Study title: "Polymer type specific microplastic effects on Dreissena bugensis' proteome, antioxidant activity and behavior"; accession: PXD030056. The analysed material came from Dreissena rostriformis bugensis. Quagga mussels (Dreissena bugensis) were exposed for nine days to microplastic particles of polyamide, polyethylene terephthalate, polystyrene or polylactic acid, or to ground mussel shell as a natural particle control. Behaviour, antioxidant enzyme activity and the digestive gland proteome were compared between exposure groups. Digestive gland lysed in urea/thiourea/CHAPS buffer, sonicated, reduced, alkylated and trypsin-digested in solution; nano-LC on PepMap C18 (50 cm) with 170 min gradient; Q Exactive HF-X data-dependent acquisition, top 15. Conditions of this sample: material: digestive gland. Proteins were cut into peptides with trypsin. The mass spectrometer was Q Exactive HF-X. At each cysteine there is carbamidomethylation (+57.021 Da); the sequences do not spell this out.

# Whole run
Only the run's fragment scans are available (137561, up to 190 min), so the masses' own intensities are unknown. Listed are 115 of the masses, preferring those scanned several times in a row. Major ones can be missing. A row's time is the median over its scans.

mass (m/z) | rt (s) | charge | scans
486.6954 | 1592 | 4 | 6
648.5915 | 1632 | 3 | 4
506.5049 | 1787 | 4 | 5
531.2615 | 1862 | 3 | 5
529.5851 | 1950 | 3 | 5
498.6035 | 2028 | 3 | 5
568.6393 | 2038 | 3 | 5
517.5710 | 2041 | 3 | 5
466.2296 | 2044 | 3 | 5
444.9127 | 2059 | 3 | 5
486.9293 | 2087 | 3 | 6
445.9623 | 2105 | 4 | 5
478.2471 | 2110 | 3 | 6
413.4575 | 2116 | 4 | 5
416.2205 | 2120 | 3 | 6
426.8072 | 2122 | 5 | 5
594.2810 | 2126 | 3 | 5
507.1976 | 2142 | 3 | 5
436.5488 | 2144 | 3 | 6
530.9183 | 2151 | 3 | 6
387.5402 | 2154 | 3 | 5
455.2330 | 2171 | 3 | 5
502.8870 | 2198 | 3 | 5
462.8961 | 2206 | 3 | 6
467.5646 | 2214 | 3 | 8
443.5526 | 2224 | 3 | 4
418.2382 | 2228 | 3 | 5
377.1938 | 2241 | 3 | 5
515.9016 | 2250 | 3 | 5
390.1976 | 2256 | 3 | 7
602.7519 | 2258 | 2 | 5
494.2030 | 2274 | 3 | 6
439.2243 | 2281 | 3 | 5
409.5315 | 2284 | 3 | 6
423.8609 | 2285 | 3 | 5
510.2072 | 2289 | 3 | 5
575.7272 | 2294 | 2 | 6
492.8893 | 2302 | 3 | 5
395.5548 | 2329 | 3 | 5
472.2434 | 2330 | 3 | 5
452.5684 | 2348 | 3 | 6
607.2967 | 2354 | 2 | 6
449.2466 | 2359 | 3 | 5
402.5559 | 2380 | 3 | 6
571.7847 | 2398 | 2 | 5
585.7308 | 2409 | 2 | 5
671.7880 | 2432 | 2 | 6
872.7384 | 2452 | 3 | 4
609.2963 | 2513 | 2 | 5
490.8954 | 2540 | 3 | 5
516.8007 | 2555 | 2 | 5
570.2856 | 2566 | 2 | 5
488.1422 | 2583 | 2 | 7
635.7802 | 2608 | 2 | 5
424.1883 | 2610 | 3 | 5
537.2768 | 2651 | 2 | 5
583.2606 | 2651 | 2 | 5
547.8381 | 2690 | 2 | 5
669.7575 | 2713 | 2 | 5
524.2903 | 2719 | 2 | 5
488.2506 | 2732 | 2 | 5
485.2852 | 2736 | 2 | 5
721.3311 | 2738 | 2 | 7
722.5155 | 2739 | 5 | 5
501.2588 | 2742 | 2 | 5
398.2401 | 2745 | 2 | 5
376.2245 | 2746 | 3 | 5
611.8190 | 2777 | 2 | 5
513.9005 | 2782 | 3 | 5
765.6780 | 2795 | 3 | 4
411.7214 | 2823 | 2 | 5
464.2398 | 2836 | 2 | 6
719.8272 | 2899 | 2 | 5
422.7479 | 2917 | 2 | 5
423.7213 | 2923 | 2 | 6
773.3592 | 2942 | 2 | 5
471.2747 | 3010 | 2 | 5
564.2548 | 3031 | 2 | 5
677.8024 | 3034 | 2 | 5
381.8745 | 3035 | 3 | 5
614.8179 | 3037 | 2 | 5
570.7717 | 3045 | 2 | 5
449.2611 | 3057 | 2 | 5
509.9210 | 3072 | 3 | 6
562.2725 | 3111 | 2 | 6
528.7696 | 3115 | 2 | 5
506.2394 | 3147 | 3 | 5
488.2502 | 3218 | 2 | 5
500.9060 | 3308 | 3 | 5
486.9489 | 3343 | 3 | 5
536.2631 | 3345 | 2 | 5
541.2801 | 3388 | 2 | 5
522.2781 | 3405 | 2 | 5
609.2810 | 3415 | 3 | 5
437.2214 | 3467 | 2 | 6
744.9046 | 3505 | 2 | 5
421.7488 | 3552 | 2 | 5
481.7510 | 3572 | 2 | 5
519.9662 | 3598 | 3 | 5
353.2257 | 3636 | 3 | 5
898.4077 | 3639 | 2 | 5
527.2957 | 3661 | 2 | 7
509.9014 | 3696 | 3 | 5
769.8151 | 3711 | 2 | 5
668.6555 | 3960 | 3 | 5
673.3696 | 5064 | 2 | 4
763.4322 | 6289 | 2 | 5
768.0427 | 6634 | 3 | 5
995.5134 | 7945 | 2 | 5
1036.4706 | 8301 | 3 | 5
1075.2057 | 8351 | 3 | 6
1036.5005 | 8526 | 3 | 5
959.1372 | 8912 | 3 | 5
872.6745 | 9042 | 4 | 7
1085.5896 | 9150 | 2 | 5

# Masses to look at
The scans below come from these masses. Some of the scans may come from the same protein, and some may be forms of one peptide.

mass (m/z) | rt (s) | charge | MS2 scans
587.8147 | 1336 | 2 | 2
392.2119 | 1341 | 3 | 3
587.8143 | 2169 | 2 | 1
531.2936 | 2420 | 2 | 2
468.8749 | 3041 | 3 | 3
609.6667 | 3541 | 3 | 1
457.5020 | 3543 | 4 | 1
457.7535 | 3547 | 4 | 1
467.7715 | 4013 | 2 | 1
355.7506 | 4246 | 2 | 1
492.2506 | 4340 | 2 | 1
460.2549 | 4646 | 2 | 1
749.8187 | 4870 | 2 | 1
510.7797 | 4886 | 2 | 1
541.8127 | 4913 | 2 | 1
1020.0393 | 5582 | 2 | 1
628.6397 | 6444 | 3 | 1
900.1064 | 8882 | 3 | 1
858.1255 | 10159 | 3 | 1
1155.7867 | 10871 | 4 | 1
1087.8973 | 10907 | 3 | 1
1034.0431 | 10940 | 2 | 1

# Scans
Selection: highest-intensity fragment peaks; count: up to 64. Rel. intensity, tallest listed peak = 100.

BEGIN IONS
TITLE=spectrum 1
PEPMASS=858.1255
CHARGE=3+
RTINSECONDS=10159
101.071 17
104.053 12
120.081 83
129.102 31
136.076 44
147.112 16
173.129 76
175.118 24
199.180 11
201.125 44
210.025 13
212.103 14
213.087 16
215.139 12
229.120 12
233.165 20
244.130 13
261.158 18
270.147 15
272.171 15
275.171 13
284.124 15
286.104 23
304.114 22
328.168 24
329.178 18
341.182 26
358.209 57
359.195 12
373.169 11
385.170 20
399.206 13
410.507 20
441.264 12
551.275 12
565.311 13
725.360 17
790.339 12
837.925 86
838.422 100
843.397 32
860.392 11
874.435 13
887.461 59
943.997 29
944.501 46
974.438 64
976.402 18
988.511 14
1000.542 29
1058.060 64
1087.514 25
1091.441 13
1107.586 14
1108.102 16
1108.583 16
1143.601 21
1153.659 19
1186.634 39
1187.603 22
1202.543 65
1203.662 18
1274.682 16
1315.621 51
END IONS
Peptide call: TVSAVDLLVPEVGELFGGSLREER, strong, 90%
Source protein: asparagine--tRNA ligase (DPMN_114458, A0A9D4KK23, Dreissena polymorpha)
Peak assignments: 120.081 imm. F | 173.129 a2 | 175.118 y1 | 201.125 b2 | 270.147 b3-H2O | 341.182 b4-H2O | 359.195 b4 | 373.169 int SAVD | 837.925 y15++ | 838.422 y15++ isotope | 887.461 y16++ | 943.997 y17++ | 944.501 y17++ isotope | 1000.542 y18++ | 1058.060 y19++ | 1107.586 y20++ | 1186.634 y22++

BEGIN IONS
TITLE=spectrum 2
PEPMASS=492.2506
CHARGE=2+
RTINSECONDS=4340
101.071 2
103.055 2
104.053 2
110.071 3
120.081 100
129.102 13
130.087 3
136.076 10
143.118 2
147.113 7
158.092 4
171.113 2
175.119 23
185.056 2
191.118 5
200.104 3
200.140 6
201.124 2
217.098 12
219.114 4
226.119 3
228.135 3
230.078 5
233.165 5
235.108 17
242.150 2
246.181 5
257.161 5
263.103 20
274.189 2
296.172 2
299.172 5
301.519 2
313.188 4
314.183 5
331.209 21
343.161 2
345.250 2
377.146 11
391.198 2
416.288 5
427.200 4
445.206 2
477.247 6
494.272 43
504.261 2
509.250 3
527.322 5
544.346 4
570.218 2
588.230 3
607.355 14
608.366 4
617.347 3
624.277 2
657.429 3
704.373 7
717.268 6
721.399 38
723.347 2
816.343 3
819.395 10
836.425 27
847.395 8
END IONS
Peptide call: FDNLYGVR, very strong, 99%
Source protein: Adenosylhomocysteinase (DPMN_193102, A0A9D3Y3L3, Dreissena polymorpha)
Peak assignments: 120.081 imm. F | 136.076 imm. Y | 158.092 y1-NH3 | 175.119 y1 | 200.140 int NL-CO | 228.135 int NL | 230.078 int DN | 235.108 a2 | 257.161 y2-NH3 | 263.103 b2 | 274.189 y2 | 314.183 y3-NH3 | 331.209 y3 | 343.161 int DNL | 377.146 b3 | 391.198 int NLY | 477.247 y4-NH3 | 494.272 y4 | 607.355 y5 | 704.373 y6-NH3 | 721.399 y6 | 819.395 y7-NH3 | 836.425 y7

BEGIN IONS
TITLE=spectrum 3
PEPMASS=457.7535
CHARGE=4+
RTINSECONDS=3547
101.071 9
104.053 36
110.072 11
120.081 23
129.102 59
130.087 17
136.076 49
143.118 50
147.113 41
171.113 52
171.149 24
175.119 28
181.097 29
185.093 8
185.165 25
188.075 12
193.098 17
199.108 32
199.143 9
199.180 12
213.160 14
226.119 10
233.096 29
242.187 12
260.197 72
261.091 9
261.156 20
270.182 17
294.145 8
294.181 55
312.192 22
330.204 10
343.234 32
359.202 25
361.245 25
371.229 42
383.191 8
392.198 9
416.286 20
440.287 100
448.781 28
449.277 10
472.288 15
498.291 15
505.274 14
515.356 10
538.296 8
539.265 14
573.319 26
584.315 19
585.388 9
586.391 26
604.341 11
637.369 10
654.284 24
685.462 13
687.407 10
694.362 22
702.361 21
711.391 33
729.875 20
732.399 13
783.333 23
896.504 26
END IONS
Peptide call: VAVVAGYGDVGKGSAHALR at M+1, very strong, 99%
Source protein: Adenosylhomocysteinase (DPMN_193102, A0A9D3Y3L3, Dreissena polymorpha)
Peak assignments: 110.072 imm. H | 136.076 imm. Y | 143.118 a2 | 171.113 b2 | 175.119 y1 | 242.187 a3 | 270.182 b3 | 440.287 b5 | 498.291 y10++ | 584.315 y12++ | 694.362 y14++ | 711.391 y7 | 729.875 y15++ | 896.504 y9

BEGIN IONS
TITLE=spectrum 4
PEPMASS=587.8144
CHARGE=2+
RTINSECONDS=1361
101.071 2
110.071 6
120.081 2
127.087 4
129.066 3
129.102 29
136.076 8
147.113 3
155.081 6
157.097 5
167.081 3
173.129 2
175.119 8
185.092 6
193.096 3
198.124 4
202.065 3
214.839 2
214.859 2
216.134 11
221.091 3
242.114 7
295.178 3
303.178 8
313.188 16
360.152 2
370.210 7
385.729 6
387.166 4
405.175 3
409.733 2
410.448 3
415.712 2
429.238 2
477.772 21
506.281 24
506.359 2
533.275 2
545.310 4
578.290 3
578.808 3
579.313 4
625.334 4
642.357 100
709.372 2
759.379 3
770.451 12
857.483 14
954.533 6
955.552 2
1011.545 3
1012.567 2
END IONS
Peptide call: YGPSKPLQ(+0.98)GAR, very strong, 98%
Source protein: Adenosylhomocysteinase (DPMN_193102, A0A9D3Y3L3, Dreissena polymorpha)
Peak assignments: 101.071 int GA-CO | 127.087 int GP-CO | 129.066 int GA | 136.076 imm. Y | 155.081 int GP | 157.097 int PS-CO | 167.081 int PS-H2O | 175.119 y1 | 185.092 int PS | 193.096 a2 | 198.124 int SK-H2O | 216.134 int SK | 221.091 b2 | 242.114 int GPS | 295.178 int PSK-H2O | 303.178 y3 | 313.188 int PSK | 370.210 int GPSK | 385.729 y7++ | 387.166 b4-H2O | 405.175 b4 | 429.238 y8++ | 477.772 y9++ | 506.281 y10++ | 533.275 b5 | 545.310 y5 | 578.808 p-H2O++ | 579.313 p-H2O++ isotope | 625.334 y6-NH3 | 642.357 y6 | 770.451 y7 | 857.483 y8 | 954.533 y9 | 1011.545 y10

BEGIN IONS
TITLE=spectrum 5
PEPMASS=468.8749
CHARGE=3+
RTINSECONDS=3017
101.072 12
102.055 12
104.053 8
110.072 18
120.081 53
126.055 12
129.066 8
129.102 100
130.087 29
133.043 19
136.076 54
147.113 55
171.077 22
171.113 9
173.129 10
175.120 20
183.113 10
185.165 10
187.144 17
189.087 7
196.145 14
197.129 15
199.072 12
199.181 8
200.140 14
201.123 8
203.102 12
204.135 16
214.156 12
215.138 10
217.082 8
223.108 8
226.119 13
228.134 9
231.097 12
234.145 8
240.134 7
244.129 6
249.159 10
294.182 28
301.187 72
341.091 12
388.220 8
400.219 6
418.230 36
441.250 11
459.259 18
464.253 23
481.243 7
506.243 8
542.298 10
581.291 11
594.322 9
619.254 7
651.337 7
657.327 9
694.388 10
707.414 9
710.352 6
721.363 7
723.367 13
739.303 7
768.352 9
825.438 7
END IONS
Peptide call: no peptide assigned

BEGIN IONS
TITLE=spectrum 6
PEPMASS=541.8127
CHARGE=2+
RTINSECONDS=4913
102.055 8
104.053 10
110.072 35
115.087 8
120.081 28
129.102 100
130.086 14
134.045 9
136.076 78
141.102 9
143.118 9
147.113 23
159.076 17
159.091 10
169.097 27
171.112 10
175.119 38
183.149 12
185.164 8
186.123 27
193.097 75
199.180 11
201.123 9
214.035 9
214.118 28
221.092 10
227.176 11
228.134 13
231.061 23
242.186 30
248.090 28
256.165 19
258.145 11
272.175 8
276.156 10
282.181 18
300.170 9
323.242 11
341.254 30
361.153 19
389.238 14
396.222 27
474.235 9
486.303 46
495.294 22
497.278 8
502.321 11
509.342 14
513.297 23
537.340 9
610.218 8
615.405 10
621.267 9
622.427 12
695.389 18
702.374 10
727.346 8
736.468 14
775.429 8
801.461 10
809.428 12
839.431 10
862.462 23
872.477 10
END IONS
Peptide call: LKVPAINVND, strong, 90%
Source protein: Adenosylhomocysteinase (DPMN_193102, A0A9D3Y3L3, Dreissena polymorpha)
Peak assignments: 134.045 y1 | 231.061 y2-NH3 | 242.186 b2 | 248.090 y2 | 323.242 b3-H2O | 341.254 b3 | 509.342 b5 | 622.427 b6 | 736.468 b7

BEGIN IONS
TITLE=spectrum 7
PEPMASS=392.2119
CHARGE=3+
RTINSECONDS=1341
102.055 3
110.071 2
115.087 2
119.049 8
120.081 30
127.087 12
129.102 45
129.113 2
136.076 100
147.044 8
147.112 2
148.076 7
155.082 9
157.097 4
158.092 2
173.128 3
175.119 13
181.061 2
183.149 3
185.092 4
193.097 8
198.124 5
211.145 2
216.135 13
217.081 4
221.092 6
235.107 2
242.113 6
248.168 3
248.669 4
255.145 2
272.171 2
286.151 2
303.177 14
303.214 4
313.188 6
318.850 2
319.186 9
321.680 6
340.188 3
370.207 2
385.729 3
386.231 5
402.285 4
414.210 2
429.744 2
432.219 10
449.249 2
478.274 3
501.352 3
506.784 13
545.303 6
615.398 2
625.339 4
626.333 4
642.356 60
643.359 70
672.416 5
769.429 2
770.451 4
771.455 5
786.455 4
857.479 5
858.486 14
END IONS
Same neutral mass as scan 4, at another charge and at about the same time. Shared peaks include scan 4's b2, y1, y3, y5, y6, y7, y7++ and y8.
Peptide call: YGPSKPLQ(+0.98)GAR, very strong, 99%
Source protein: Adenosylhomocysteinase (DPMN_193102, A0A9D3Y3L3, Dreissena polymorpha)
Peak assignments: 127.087 int GP-CO | 129.113 imm. R | 136.076 imm. Y | 155.082 int GP | 157.097 int PS-CO | 158.092 y1-NH3 | 175.119 y1 | 183.149 int PL-CO | 185.092 int PS | 193.097 a2 | 198.124 int SK-H2O | 211.145 int PL | 216.135 int SK | 221.092 b2 | 242.113 int GPS | 286.151 y3-NH3 | 303.177 y3 | 313.188 int PSK | 318.850 y9+++ | 321.680 y6++ | 340.188 int PLQ(+0.98) | 370.207 int GPSK | 385.729 y7++ | 414.210 y4-H2O | 432.219 y4 | 545.303 y5 | 642.356 y6 | 770.451 y7 | 857.479 y8

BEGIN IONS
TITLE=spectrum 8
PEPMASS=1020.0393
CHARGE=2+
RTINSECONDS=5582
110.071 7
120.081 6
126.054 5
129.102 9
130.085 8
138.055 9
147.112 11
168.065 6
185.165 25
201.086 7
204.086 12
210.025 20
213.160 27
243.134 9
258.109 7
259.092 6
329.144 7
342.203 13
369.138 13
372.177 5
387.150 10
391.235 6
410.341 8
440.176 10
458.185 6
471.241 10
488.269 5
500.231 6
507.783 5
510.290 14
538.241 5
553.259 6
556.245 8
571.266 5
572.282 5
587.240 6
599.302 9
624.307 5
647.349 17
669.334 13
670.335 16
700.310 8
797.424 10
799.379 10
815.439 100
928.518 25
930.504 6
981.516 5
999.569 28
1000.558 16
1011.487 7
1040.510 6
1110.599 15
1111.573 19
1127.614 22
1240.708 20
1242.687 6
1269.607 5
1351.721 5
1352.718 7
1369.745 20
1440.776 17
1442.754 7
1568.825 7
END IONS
Peptide call: EIDIGAAEEVGIKTKSHNK, strong, 90%
Source protein: Uncharacterized protein (DPMN_155174, A0A9D4FRB6, Dreissena polymorpha)
Peak assignments: 110.071 imm. H | 129.102 y1-H2O | 130.085 y1-NH3 | 147.112 y1 | 243.134 b2 | 329.144 int GAAE | 342.203 int IDI | 471.241 b4 | 599.302 b6 | 670.335 b7 | 799.379 b8 | 1240.708 y11 | 1351.721 y12-H2O | 1352.718 y12-NH3 | 1369.745 y12 | 1440.776 y13 | 1568.825 y15

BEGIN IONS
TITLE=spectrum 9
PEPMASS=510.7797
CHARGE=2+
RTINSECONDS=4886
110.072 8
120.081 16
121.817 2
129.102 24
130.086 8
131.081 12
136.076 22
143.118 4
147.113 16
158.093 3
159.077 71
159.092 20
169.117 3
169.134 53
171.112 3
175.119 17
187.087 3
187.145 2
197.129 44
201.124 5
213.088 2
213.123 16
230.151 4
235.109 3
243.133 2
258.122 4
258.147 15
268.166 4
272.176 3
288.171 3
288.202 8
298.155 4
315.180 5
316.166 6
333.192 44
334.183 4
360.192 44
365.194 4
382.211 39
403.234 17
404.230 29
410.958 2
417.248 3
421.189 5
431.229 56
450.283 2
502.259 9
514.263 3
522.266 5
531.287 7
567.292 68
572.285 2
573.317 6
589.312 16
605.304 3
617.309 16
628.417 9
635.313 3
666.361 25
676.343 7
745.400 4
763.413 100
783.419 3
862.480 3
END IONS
Peptide call: TGVPVYAWK, very strong, 99%
Source protein: Adenosylhomocysteinase (DPMN_193102, A0A9D3Y3L3, Dreissena polymorpha)
Peak assignments: 129.102 y1-H2O | 130.086 y1-NH3 | 131.081 a2 | 136.076 imm. Y | 147.113 y1 | 159.077 b2 | 159.092 imm. W | 169.134 int VP-CO | 197.129 int VP | 230.151 a3 | 235.109 int YA | 258.122 int AW | 258.147 b3 | 315.180 y2-H2O | 316.166 y2-NH3 | 333.192 y2 | 360.192 int PVY | 382.211 y6++ | 404.230 y3 | 421.189 int YAW | 431.229 int PVYA | 567.292 y4 | 617.309 int PVYAW | 666.361 y5 | 763.413 y6 | 862.480 y7

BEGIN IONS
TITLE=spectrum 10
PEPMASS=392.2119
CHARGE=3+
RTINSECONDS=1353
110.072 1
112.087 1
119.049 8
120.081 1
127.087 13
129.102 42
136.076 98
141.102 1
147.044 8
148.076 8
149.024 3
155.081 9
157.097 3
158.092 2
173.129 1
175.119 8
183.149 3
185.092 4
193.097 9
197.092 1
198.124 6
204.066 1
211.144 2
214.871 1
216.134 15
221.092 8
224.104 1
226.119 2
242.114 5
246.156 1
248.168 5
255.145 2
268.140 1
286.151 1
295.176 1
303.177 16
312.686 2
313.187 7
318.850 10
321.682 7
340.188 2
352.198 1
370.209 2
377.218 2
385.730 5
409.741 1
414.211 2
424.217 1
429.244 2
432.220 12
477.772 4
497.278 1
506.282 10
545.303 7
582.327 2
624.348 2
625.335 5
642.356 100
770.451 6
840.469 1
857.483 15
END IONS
Same precursor as scan 7 and at about the same time. Recurring here: that scan's y4, y5, y6, y6++, y7, y7++, y8 and y9+++.
Peptide call: YGPSKPLQ(+0.98)GAR, very strong, 99%
Source protein: Adenosylhomocysteinase (DPMN_193102, A0A9D3Y3L3, Dreissena polymorpha)
Peak assignments: 112.087 imm. R-NH3 | 127.087 int GP-CO | 136.076 imm. Y | 155.081 int GP | 157.097 int PS-CO | 158.092 y1-NH3 | 175.119 y1 | 183.149 int PL-CO | 185.092 int PS | 193.097 a2 | 198.124 int SK-H2O | 211.144 int PL | 216.134 int SK | 221.092 b2 | 224.104 int GPS-H2O | 242.114 int GPS | 246.156 y2 | 286.151 y3-NH3 | 295.176 int PSK-H2O | 303.177 y3 | 313.187 int PSK | 318.850 y9+++ | 321.682 y6++ | 340.188 int PLQ(+0.98) | 370.209 int GPSK | 377.218 y7-NH3++ | 385.730 y7++ | 414.211 y4-H2O | 429.244 y8++ | 432.220 y4 | 477.772 y9++ | 497.278 y10-H2O++ | 506.282 y10++ | 545.303 y5 | 625.335 y6-NH3 | 642.356 y6 | 770.451 y7 | 857.483 y8

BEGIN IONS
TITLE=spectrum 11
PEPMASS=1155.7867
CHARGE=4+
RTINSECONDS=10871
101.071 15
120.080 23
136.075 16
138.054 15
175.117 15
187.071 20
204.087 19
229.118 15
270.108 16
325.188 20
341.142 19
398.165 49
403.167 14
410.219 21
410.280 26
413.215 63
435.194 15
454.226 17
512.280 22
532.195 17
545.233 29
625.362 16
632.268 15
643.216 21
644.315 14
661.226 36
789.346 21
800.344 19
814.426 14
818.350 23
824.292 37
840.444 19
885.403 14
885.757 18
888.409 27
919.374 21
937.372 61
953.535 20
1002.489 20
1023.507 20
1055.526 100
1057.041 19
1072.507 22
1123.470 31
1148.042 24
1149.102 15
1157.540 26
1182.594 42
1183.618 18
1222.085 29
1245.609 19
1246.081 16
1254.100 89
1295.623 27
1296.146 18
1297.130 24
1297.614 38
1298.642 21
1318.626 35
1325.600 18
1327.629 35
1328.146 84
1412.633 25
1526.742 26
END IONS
Peptide call: GETDEEYIWCIEQTLVFPDGQPLNM(+15.99)ILDDGGDLTNLVHEK, strong, 90%
Source protein: Adenosylhomocysteinase (DPMN_193102, A0A9D3Y3L3, Dreissena polymorpha)
Peak assignments: 101.071 imm. Q | 120.080 imm. F | 136.075 imm. Y | 187.071 b2 | 229.118 int LD | 270.108 b3-H2O | 325.188 int PLN | 398.165 int PDGQ | 413.215 y3 | 512.280 y4 | 532.195 b5 | 625.362 y5 | 643.216 b6-H2O | 661.226 b6 | 824.292 b7 | 840.444 y7 | 919.374 b8-H2O | 937.372 b8 | 953.535 y8 | 1055.526 y19++ | 1123.470 b9 | 1148.042 y21++ | 1182.594 y11 | 1245.609 y23-NH3++ | 1254.100 y23++ | 1297.614 y12 | 1318.626 y24-H2O++ | 1327.629 y24++ | 1412.633 y13

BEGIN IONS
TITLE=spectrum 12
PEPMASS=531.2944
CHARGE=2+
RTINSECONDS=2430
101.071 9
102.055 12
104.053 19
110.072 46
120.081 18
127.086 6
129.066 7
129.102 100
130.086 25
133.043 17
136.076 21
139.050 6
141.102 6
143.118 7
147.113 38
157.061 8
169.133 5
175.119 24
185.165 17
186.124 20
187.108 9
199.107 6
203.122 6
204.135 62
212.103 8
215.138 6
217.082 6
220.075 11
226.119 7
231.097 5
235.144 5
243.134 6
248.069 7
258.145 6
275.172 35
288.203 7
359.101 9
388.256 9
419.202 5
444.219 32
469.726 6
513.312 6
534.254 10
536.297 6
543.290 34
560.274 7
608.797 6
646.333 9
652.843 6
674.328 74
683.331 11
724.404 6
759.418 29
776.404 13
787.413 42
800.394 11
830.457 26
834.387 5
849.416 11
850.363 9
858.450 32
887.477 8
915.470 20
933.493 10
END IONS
Peptide call: RATDVMLAGK, very strong, 99%
Source protein: Adenosylhomocysteinase (DPMN_193102, A0A9D3Y3L3, Dreissena polymorpha)
Peak assignments: 101.071 int AG-CO | 104.053 imm. M | 129.066 int AG | 129.102 y1-H2O | 130.086 y1-NH3 | 147.113 y1 | 186.124 y2-H2O | 187.108 y2-NH3 | 204.135 y2 | 217.082 int TD | 258.145 y3-NH3 | 275.172 y3 | 388.256 y4 | 444.219 b4 | 543.290 b5 | 646.333 a6 | 674.328 b6 | 759.418 a7 | 787.413 b7 | 830.457 a8 | 858.450 b8 | 887.477 a9 | 915.470 b9

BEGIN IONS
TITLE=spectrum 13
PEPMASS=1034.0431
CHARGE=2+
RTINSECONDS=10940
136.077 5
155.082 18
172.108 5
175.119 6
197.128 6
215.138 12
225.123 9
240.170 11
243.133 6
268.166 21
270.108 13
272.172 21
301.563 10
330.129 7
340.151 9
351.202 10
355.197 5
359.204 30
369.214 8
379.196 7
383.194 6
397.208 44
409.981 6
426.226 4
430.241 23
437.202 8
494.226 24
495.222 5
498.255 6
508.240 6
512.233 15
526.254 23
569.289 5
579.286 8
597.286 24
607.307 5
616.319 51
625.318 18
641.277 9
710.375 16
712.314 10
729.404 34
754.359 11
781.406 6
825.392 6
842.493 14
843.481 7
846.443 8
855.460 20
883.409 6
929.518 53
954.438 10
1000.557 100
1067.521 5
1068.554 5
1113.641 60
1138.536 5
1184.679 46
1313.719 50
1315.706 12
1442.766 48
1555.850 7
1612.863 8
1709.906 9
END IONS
Peptide call: ELDPGLEEAIASLIWASPR, very strong, 99%
Source protein: IST1 homolog (DPMN_050299, A0A9D4HL70, Dreissena polymorpha)
Peak assignments: 155.082 int PG | 175.119 y1 | 215.138 a2 | 225.123 b2-H2O | 243.133 b2 | 268.166 int PGL | 270.108 int DPG | 272.172 y2 | 330.129 int EEA | 340.151 b3-H2O | 359.204 y3 | 383.194 int LDPG | 397.208 int PGLE | 430.241 y4 | 437.202 b4-H2O | 494.226 b5-H2O | 512.233 b5 | 526.254 int PGLEE | 597.286 int PGLEEA | 607.307 b6-H2O | 616.319 y5 | 625.318 b6 | 729.404 y6 | 754.359 b7 | 842.493 y7 | 855.460 y16++ | 883.409 b8 | 929.518 y8 | 954.438 b9 | 1000.557 y9 | 1067.521 b10 | 1113.641 y10 | 1184.679 y11 | 1313.719 y12 | 1442.766 y13 | 1555.850 y14 | 1612.863 y15 | 1709.906 y16

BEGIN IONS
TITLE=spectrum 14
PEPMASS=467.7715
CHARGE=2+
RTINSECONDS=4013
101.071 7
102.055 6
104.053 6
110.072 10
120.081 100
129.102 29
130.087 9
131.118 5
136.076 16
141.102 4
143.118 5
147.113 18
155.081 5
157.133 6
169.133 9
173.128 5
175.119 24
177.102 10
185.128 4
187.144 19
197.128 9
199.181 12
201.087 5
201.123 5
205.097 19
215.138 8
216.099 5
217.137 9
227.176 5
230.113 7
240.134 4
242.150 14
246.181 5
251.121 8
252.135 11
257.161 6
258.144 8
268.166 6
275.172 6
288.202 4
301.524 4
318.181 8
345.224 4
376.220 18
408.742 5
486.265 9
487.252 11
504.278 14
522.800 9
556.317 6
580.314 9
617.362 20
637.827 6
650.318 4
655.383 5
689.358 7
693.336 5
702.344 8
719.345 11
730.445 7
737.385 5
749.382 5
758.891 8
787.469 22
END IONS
Peptide call: FGLIQTQK, very strong, 99%
Source protein: IST1 homolog (DPMN_050299, A0A9D4HL70, Dreissena polymorpha)
Peak assignments: 101.071 imm. Q | 120.081 imm. F | 129.102 y1-H2O | 130.087 y1-NH3 | 147.113 y1 | 177.102 a2 | 199.181 int LI-CO | 205.097 b2 | 227.176 int LI | 230.113 int QT | 242.150 int IQ | 257.161 y2-H2O | 258.144 y2-NH3 | 275.172 y2 | 318.181 b3 | 376.220 y3 | 486.265 y4-H2O | 487.252 y4-NH3 | 504.278 y4 | 617.362 y5 | 730.445 y6 | 787.469 y7

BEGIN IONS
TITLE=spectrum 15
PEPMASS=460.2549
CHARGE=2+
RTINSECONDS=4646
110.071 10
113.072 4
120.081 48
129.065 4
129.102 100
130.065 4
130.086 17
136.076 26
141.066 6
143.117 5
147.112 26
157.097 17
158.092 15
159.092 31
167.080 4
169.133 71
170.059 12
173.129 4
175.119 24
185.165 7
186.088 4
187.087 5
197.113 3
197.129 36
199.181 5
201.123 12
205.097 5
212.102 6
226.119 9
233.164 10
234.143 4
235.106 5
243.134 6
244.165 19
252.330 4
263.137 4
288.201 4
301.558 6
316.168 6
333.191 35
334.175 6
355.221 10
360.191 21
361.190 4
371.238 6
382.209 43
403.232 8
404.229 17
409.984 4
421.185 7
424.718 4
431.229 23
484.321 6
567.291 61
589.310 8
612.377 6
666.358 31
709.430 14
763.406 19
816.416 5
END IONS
Compared with scan 9, the neutral mass is about 101.05 Da lighter. Recurring here: that scan's y1, y2, y3, y4, y5, y6 and y6++. Moved by the same mass: scan 9's b3 to 157.097 (b2 here).
Peptide call: GVPVYAWK, very strong, 99%
Source protein: Adenosylhomocysteinase (DPMN_193102, A0A9D3Y3L3, Dreissena polymorpha)
Peak assignments: 129.102 a2 | 130.086 y1-NH3 | 136.076 imm. Y | 147.112 y1 | 157.097 b2 | 159.092 imm. W | 169.133 int VP-CO | 197.129 int VP | 235.106 int YA | 263.137 int VY | 316.168 y2-NH3 | 333.191 y2 | 334.175 int VYA | 360.191 int PVY | 382.209 y6++ | 404.229 y3 | 421.185 int YAW | 431.229 int PVYA | 567.291 y4 | 666.358 y5 | 763.406 y6

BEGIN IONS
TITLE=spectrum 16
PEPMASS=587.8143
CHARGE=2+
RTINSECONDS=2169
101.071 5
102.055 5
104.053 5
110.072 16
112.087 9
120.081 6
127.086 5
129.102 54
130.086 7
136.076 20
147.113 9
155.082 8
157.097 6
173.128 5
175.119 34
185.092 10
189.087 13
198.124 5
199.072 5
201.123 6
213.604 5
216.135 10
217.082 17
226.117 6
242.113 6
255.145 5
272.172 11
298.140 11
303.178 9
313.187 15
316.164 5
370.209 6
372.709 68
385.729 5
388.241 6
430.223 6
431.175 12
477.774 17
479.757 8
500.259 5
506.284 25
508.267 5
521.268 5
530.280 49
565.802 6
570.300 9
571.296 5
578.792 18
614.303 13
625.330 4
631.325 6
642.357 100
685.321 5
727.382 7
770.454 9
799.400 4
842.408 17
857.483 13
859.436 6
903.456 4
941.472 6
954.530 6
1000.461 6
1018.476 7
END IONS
Same neutral mass as scan 7, at another charge, but 14 min later. Recurring here: that scan's y1, y3, y6, y7, y7++ and y8.
Peptide call: YGPSKPLQ(+0.98)GAR, strong, 95%
Source protein: Adenosylhomocysteinase (DPMN_193102, A0A9D3Y3L3, Dreissena polymorpha)
Peak assignments: 112.087 imm. R-NH3 | 136.076 imm. Y | 175.119 y1 | 242.113 int GPS | 303.178 y3 | 313.187 int PSK | 370.209 int GPSK | 385.729 y7++ | 477.774 y9++ | 506.284 y10++ | 625.330 y6-NH3 | 642.357 y6 | 770.454 y7 | 857.483 y8 | 954.530 y9

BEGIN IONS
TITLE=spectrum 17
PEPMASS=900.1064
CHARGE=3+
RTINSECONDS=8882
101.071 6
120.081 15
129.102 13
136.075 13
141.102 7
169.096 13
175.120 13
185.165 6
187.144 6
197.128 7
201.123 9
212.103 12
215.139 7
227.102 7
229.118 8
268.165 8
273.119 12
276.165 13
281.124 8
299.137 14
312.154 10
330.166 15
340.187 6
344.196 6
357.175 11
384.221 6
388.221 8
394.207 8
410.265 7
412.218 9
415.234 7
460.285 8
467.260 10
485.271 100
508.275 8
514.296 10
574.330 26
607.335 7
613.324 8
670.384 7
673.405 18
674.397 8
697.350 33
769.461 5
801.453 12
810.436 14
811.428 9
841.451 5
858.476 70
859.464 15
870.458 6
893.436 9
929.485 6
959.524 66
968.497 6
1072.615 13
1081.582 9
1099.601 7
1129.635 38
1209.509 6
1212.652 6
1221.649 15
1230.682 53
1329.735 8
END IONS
Peptide call: GGGGYEDSFPELPAVPNSILPDPPGSK at M+1, strong, 90%
Source protein: IST1 homolog (DPMN_050299, A0A9D4HL70, Dreissena polymorpha)
Peak assignments: 120.081 imm. F | 129.102 y1-H2O | 136.075 imm. Y | 268.165 int PAV | 281.124 int PNS-H2O | 299.137 int PNS | 340.187 int PEL | 388.221 y4 | 412.218 int PNSI | 467.260 y5-H2O | 485.271 y5 | 508.275 int PELPA | 697.350 y7 | 801.453 y16++ | 810.436 y8 | 1209.509 b12 | 1221.649 y12

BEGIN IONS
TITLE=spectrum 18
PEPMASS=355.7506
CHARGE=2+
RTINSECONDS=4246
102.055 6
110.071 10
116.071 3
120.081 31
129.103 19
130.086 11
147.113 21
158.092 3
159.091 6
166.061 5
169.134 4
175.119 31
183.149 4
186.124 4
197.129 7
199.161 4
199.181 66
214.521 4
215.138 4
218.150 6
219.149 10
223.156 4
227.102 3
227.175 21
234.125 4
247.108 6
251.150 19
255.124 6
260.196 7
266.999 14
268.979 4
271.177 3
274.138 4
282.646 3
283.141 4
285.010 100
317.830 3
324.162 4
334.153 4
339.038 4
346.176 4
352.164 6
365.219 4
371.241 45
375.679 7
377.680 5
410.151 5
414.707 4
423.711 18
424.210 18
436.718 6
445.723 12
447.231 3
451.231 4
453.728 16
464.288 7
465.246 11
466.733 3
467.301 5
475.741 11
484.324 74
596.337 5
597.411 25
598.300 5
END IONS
Peptide call: no reliable match

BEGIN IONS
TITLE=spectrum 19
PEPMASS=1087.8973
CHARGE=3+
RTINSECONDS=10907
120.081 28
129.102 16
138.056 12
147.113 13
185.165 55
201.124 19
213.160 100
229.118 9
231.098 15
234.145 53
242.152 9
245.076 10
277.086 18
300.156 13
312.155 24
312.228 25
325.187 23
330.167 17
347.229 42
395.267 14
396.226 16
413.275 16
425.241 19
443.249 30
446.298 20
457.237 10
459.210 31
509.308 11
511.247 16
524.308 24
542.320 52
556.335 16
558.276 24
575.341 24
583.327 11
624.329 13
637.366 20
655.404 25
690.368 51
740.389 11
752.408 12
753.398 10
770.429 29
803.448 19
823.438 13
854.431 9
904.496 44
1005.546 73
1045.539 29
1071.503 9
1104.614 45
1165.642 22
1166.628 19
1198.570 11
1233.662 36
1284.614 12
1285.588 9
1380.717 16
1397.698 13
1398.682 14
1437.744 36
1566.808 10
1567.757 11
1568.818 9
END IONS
Peptide call: VIITEIDPIN(+0.98)ALQAAMEGFEVTTIDEVISK at M+1, moderate, 65%; else VIITEIDPINALQ(+0.98)AAMEGFEVTTIDEVISK at M+1, very weak, 20%; else VIITEIDPINALQAAMEGFEVTTIDEVISK at M+2, very weak, 5%
The extra dalton could be deamidation or an isotope peak.
Source protein: Adenosylhomocysteinase (DPMN_193102, A0A9D3Y3L3, Dreissena polymorpha)
Peak assignments, assuming the first: 120.081 imm. F | 129.102 y1-H2O | 147.113 y1 | 185.165 a2 | 201.124 int VT | 213.160 b2 | 229.118 int ID | 231.098 int TE | 234.145 y2 | 242.152 int LQ | 245.076 int DE | 300.156 int IN(+0.98)A | 312.155 int EVT-H2O | 330.167 int EVT | 347.229 y3 | 446.298 y4 | 459.210 int TEID | 556.335 b5 | 575.341 y5 | 690.368 y6 | 803.448 y7 | 904.496 y8 | 1005.546 y9 | 1104.614 y10 | 1233.662 y11 | 1380.717 y12 | 1437.744 y13

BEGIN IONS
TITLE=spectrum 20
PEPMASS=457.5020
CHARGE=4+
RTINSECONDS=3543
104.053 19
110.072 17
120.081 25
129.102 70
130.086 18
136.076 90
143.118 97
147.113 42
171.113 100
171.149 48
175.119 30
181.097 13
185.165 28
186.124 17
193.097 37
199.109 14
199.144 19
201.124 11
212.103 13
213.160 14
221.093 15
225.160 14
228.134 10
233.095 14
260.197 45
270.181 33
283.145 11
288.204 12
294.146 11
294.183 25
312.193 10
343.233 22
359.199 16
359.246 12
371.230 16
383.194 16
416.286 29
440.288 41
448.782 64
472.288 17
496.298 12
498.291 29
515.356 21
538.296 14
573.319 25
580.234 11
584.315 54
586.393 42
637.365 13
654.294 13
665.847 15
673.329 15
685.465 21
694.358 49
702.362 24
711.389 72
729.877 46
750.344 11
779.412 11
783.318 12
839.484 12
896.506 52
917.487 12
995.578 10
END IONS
Peptide call: VAVVAGYGDVGKGSAHALR, very strong, 99%
Source protein: Adenosylhomocysteinase (DPMN_193102, A0A9D3Y3L3, Dreissena polymorpha)
Peak assignments: 110.072 imm. H | 136.076 imm. Y | 143.118 a2 | 171.113 b2 | 171.149 int VV-CO | 175.119 y1 | 186.124 int GK | 193.097 int GY-CO | 199.144 int VV | 221.093 int GY | 228.134 int VAG | 270.181 b3 | 288.204 y2 | 440.288 b5 | 496.298 y4 | 498.291 y10++ | 584.315 y12++ | 665.847 y13++ | 694.358 y14++ | 711.389 y7 | 729.877 y15++ | 779.412 y16++ | 839.484 y8 | 896.506 y9 | 995.578 y10

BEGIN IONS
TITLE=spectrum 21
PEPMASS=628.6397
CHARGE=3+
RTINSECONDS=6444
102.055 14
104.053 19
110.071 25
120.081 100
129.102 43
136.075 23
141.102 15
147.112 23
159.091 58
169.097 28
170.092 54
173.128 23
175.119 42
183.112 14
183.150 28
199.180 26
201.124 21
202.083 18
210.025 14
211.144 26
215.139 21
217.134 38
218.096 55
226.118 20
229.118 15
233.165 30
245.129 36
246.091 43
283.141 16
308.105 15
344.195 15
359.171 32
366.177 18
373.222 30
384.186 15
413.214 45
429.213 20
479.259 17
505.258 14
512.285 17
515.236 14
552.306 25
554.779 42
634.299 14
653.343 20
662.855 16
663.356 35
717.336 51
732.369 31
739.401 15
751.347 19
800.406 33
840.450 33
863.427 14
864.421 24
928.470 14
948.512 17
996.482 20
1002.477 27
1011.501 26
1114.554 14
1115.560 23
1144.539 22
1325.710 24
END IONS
Relative to scan 11, this peptide measures about 2736.22 Da lighter. Recurring here: that scan's y3, y4 and y7.
Peptide call: NMILDDGGDLTNLVHEK, strong, 85%; else something unlisted, very weak, 15%
Source protein: Adenosylhomocysteinase (DPMN_193102, A0A9D3Y3L3, Dreissena polymorpha)
Peak assignments: 102.055 imm. E | 104.053 imm. M | 110.071 imm. H | 129.102 y1-H2O | 147.112 y1 | 218.096 a2 | 246.091 b2 | 359.171 b3 | 366.177 int VHE | 413.214 y3 | 479.259 int LVHE | 512.285 y4 | 554.779 y10-NH3++ | 739.401 y6 | 840.450 y7

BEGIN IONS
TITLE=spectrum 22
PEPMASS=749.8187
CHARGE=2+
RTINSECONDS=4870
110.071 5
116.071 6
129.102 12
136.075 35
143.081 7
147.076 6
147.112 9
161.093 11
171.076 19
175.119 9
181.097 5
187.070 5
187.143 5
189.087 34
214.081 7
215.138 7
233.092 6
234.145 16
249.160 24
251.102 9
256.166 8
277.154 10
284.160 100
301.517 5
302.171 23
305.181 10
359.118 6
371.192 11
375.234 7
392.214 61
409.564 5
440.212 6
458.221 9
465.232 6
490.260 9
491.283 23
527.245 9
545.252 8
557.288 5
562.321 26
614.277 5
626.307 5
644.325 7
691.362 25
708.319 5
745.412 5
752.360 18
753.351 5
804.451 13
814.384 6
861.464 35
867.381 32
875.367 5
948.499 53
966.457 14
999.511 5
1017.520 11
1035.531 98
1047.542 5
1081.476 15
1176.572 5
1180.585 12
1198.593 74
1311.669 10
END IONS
Peptide call: SSGGEDVDFDDLSR, strong, 90%
Source protein: IST1 homolog (DPMN_050299, A0A9D4HL70, Dreissena polymorpha)
Peak assignments: 147.076 a2 | 175.119 y1 | 214.081 b3-H2O | 375.234 y3 | 490.260 y4 | 752.360 y6 | 867.381 y7 | 966.457 y8 | 1081.476 y9
Further peaks fit a co-eluting peptide: STIYSSGLEAVSASK (2+), giving 147.112 y1 | 189.087 b2 | 234.145 y2 | 302.171 b3 | 305.181 y3 | 392.214 y4 | 465.232 b4 | 491.283 y5 | 562.321 y6 | 691.362 y7 | 861.464 y9 | 948.499 y10 | 1035.531 y11 | 1198.593 y12 | 1311.669 y13

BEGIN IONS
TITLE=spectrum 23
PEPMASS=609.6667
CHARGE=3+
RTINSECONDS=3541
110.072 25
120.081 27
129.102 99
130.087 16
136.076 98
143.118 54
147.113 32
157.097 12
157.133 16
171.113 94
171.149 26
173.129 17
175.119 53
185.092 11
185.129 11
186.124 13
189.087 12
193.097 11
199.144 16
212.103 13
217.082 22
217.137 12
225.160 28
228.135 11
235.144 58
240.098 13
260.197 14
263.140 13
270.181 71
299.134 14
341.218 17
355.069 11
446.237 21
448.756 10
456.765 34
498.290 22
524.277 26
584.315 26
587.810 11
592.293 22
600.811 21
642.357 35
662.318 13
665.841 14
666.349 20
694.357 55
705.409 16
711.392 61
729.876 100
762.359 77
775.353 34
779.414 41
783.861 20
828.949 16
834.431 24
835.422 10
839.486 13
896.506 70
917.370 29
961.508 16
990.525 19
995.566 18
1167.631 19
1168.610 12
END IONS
The same neutral mass as scan 20, in a different charge state and at about the same time. The peaks in common include scan 20's y9, y10, y10++, y12++, y13++, y14++, y15++ and y16++.
Peptide call: VAVVAGYGDVGKGSAHALR, very strong, 99%
Source protein: Adenosylhomocysteinase (DPMN_193102, A0A9D3Y3L3, Dreissena polymorpha)
Peak assignments: 110.072 imm. H | 129.102 int VG-CO | 136.076 imm. Y | 143.118 a2 | 157.097 int VG | 157.133 int AL-CO | 171.113 b2 | 171.149 int VV-CO | 175.119 y1 | 185.129 int AL | 186.124 int GK | 199.144 int VV | 228.135 int VAG | 270.181 b3 | 341.218 int AVVA | 448.756 y9++ | 498.290 y10++ | 584.315 y12++ | 642.357 b7-H2O | 665.841 y13++ | 666.349 b15++ | 694.357 y14++ | 711.392 y7 | 729.876 y15++ | 779.414 y16++ | 828.949 y17++ | 839.486 y8 | 896.506 y9 | 995.566 y10 | 1167.631 y12

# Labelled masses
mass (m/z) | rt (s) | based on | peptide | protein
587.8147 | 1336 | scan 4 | YGPSKPLQ(+0.98)GAR | Adenosylhomocysteinase (A0A9D3Y3L3)
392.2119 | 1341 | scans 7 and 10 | YGPSKPLQ(+0.98)GAR | Adenosylhomocysteinase (A0A9D3Y3L3)
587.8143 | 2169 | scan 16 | YGPSKPLQ(+0.98)GAR | Adenosylhomocysteinase (A0A9D3Y3L3)
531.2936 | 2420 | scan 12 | RATDVMLAGK | Adenosylhomocysteinase (A0A9D3Y3L3)
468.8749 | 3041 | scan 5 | unknown | -
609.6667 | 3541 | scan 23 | VAVVAGYGDVGKGSAHALR | Adenosylhomocysteinase (A0A9D3Y3L3)
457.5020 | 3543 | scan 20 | VAVVAGYGDVGKGSAHALR | Adenosylhomocysteinase (A0A9D3Y3L3)
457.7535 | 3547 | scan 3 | VAVVAGYGDVGKGSAHALR at M+1 | Adenosylhomocysteinase (A0A9D3Y3L3)
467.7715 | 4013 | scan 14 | FGLIQTQK | IST1 homolog (A0A9D4HL70)
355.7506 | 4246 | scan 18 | unknown | -
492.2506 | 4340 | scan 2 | FDNLYGVR | Adenosylhomocysteinase (A0A9D3Y3L3)
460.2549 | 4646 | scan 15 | GVPVYAWK | Adenosylhomocysteinase (A0A9D3Y3L3)
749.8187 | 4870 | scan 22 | SSGGEDVDFDDLSR | IST1 homolog (A0A9D4HL70)
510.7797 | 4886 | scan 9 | TGVPVYAWK | Adenosylhomocysteinase (A0A9D3Y3L3)
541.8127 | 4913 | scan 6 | LKVPAINVND | Adenosylhomocysteinase (A0A9D3Y3L3)
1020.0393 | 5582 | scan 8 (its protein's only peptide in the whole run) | EIDIGAAEEVGIKTKSHNK | Uncharacterized protein (A0A9D4FRB6) (rests on one peptide)
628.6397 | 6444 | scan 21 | NMILDDGGDLTNLVHEK | Adenosylhomocysteinase (A0A9D3Y3L3)
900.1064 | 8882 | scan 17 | GGGGYEDSFPELPAVPNSILPDPPGSK at M+1 | IST1 homolog (A0A9D4HL70)
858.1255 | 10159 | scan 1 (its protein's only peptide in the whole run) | TVSAVDLLVPEVGELFGGSLREER | asparagine--tRNA ligase (A0A9D4KK23) (rests on one peptide)
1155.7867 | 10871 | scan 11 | GETDEEYIWCIEQTLVFPDGQPLNM(+15.99)ILDDGGDLTNLVHEK | Adenosylhomocysteinase (A0A9D3Y3L3)
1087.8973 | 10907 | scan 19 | VIITEIDPIN(+0.98)ALQAAMEGFEVTTIDEVISK at M+1 (uncertain) | Adenosylhomocysteinase (A0A9D3Y3L3)
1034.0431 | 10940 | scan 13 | ELDPGLEEAIASLIWASPR | IST1 homolog (A0A9D4HL70)

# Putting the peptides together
- Scans 2, 3, 4, 6, 7, 9, 10, 11, 12, 15, 16, 19, 20, 21 and 23: 10 peptides of Adenosylhomocysteinase (DPMN_193102, A0A9D3Y3L3, Dreissena polymorpha). These scans cover residues 39-49, 95-143, 174-183, 190-197, 206-234 and 240-269 of its 433 residues.
- Scans 13, 14, 17 and 22: 4 peptides of IST1 homolog (DPMN_050299, A0A9D4HL70, Dreissena polymorpha). These scans cover residues 83-109 and 312-352 of its 352 residues.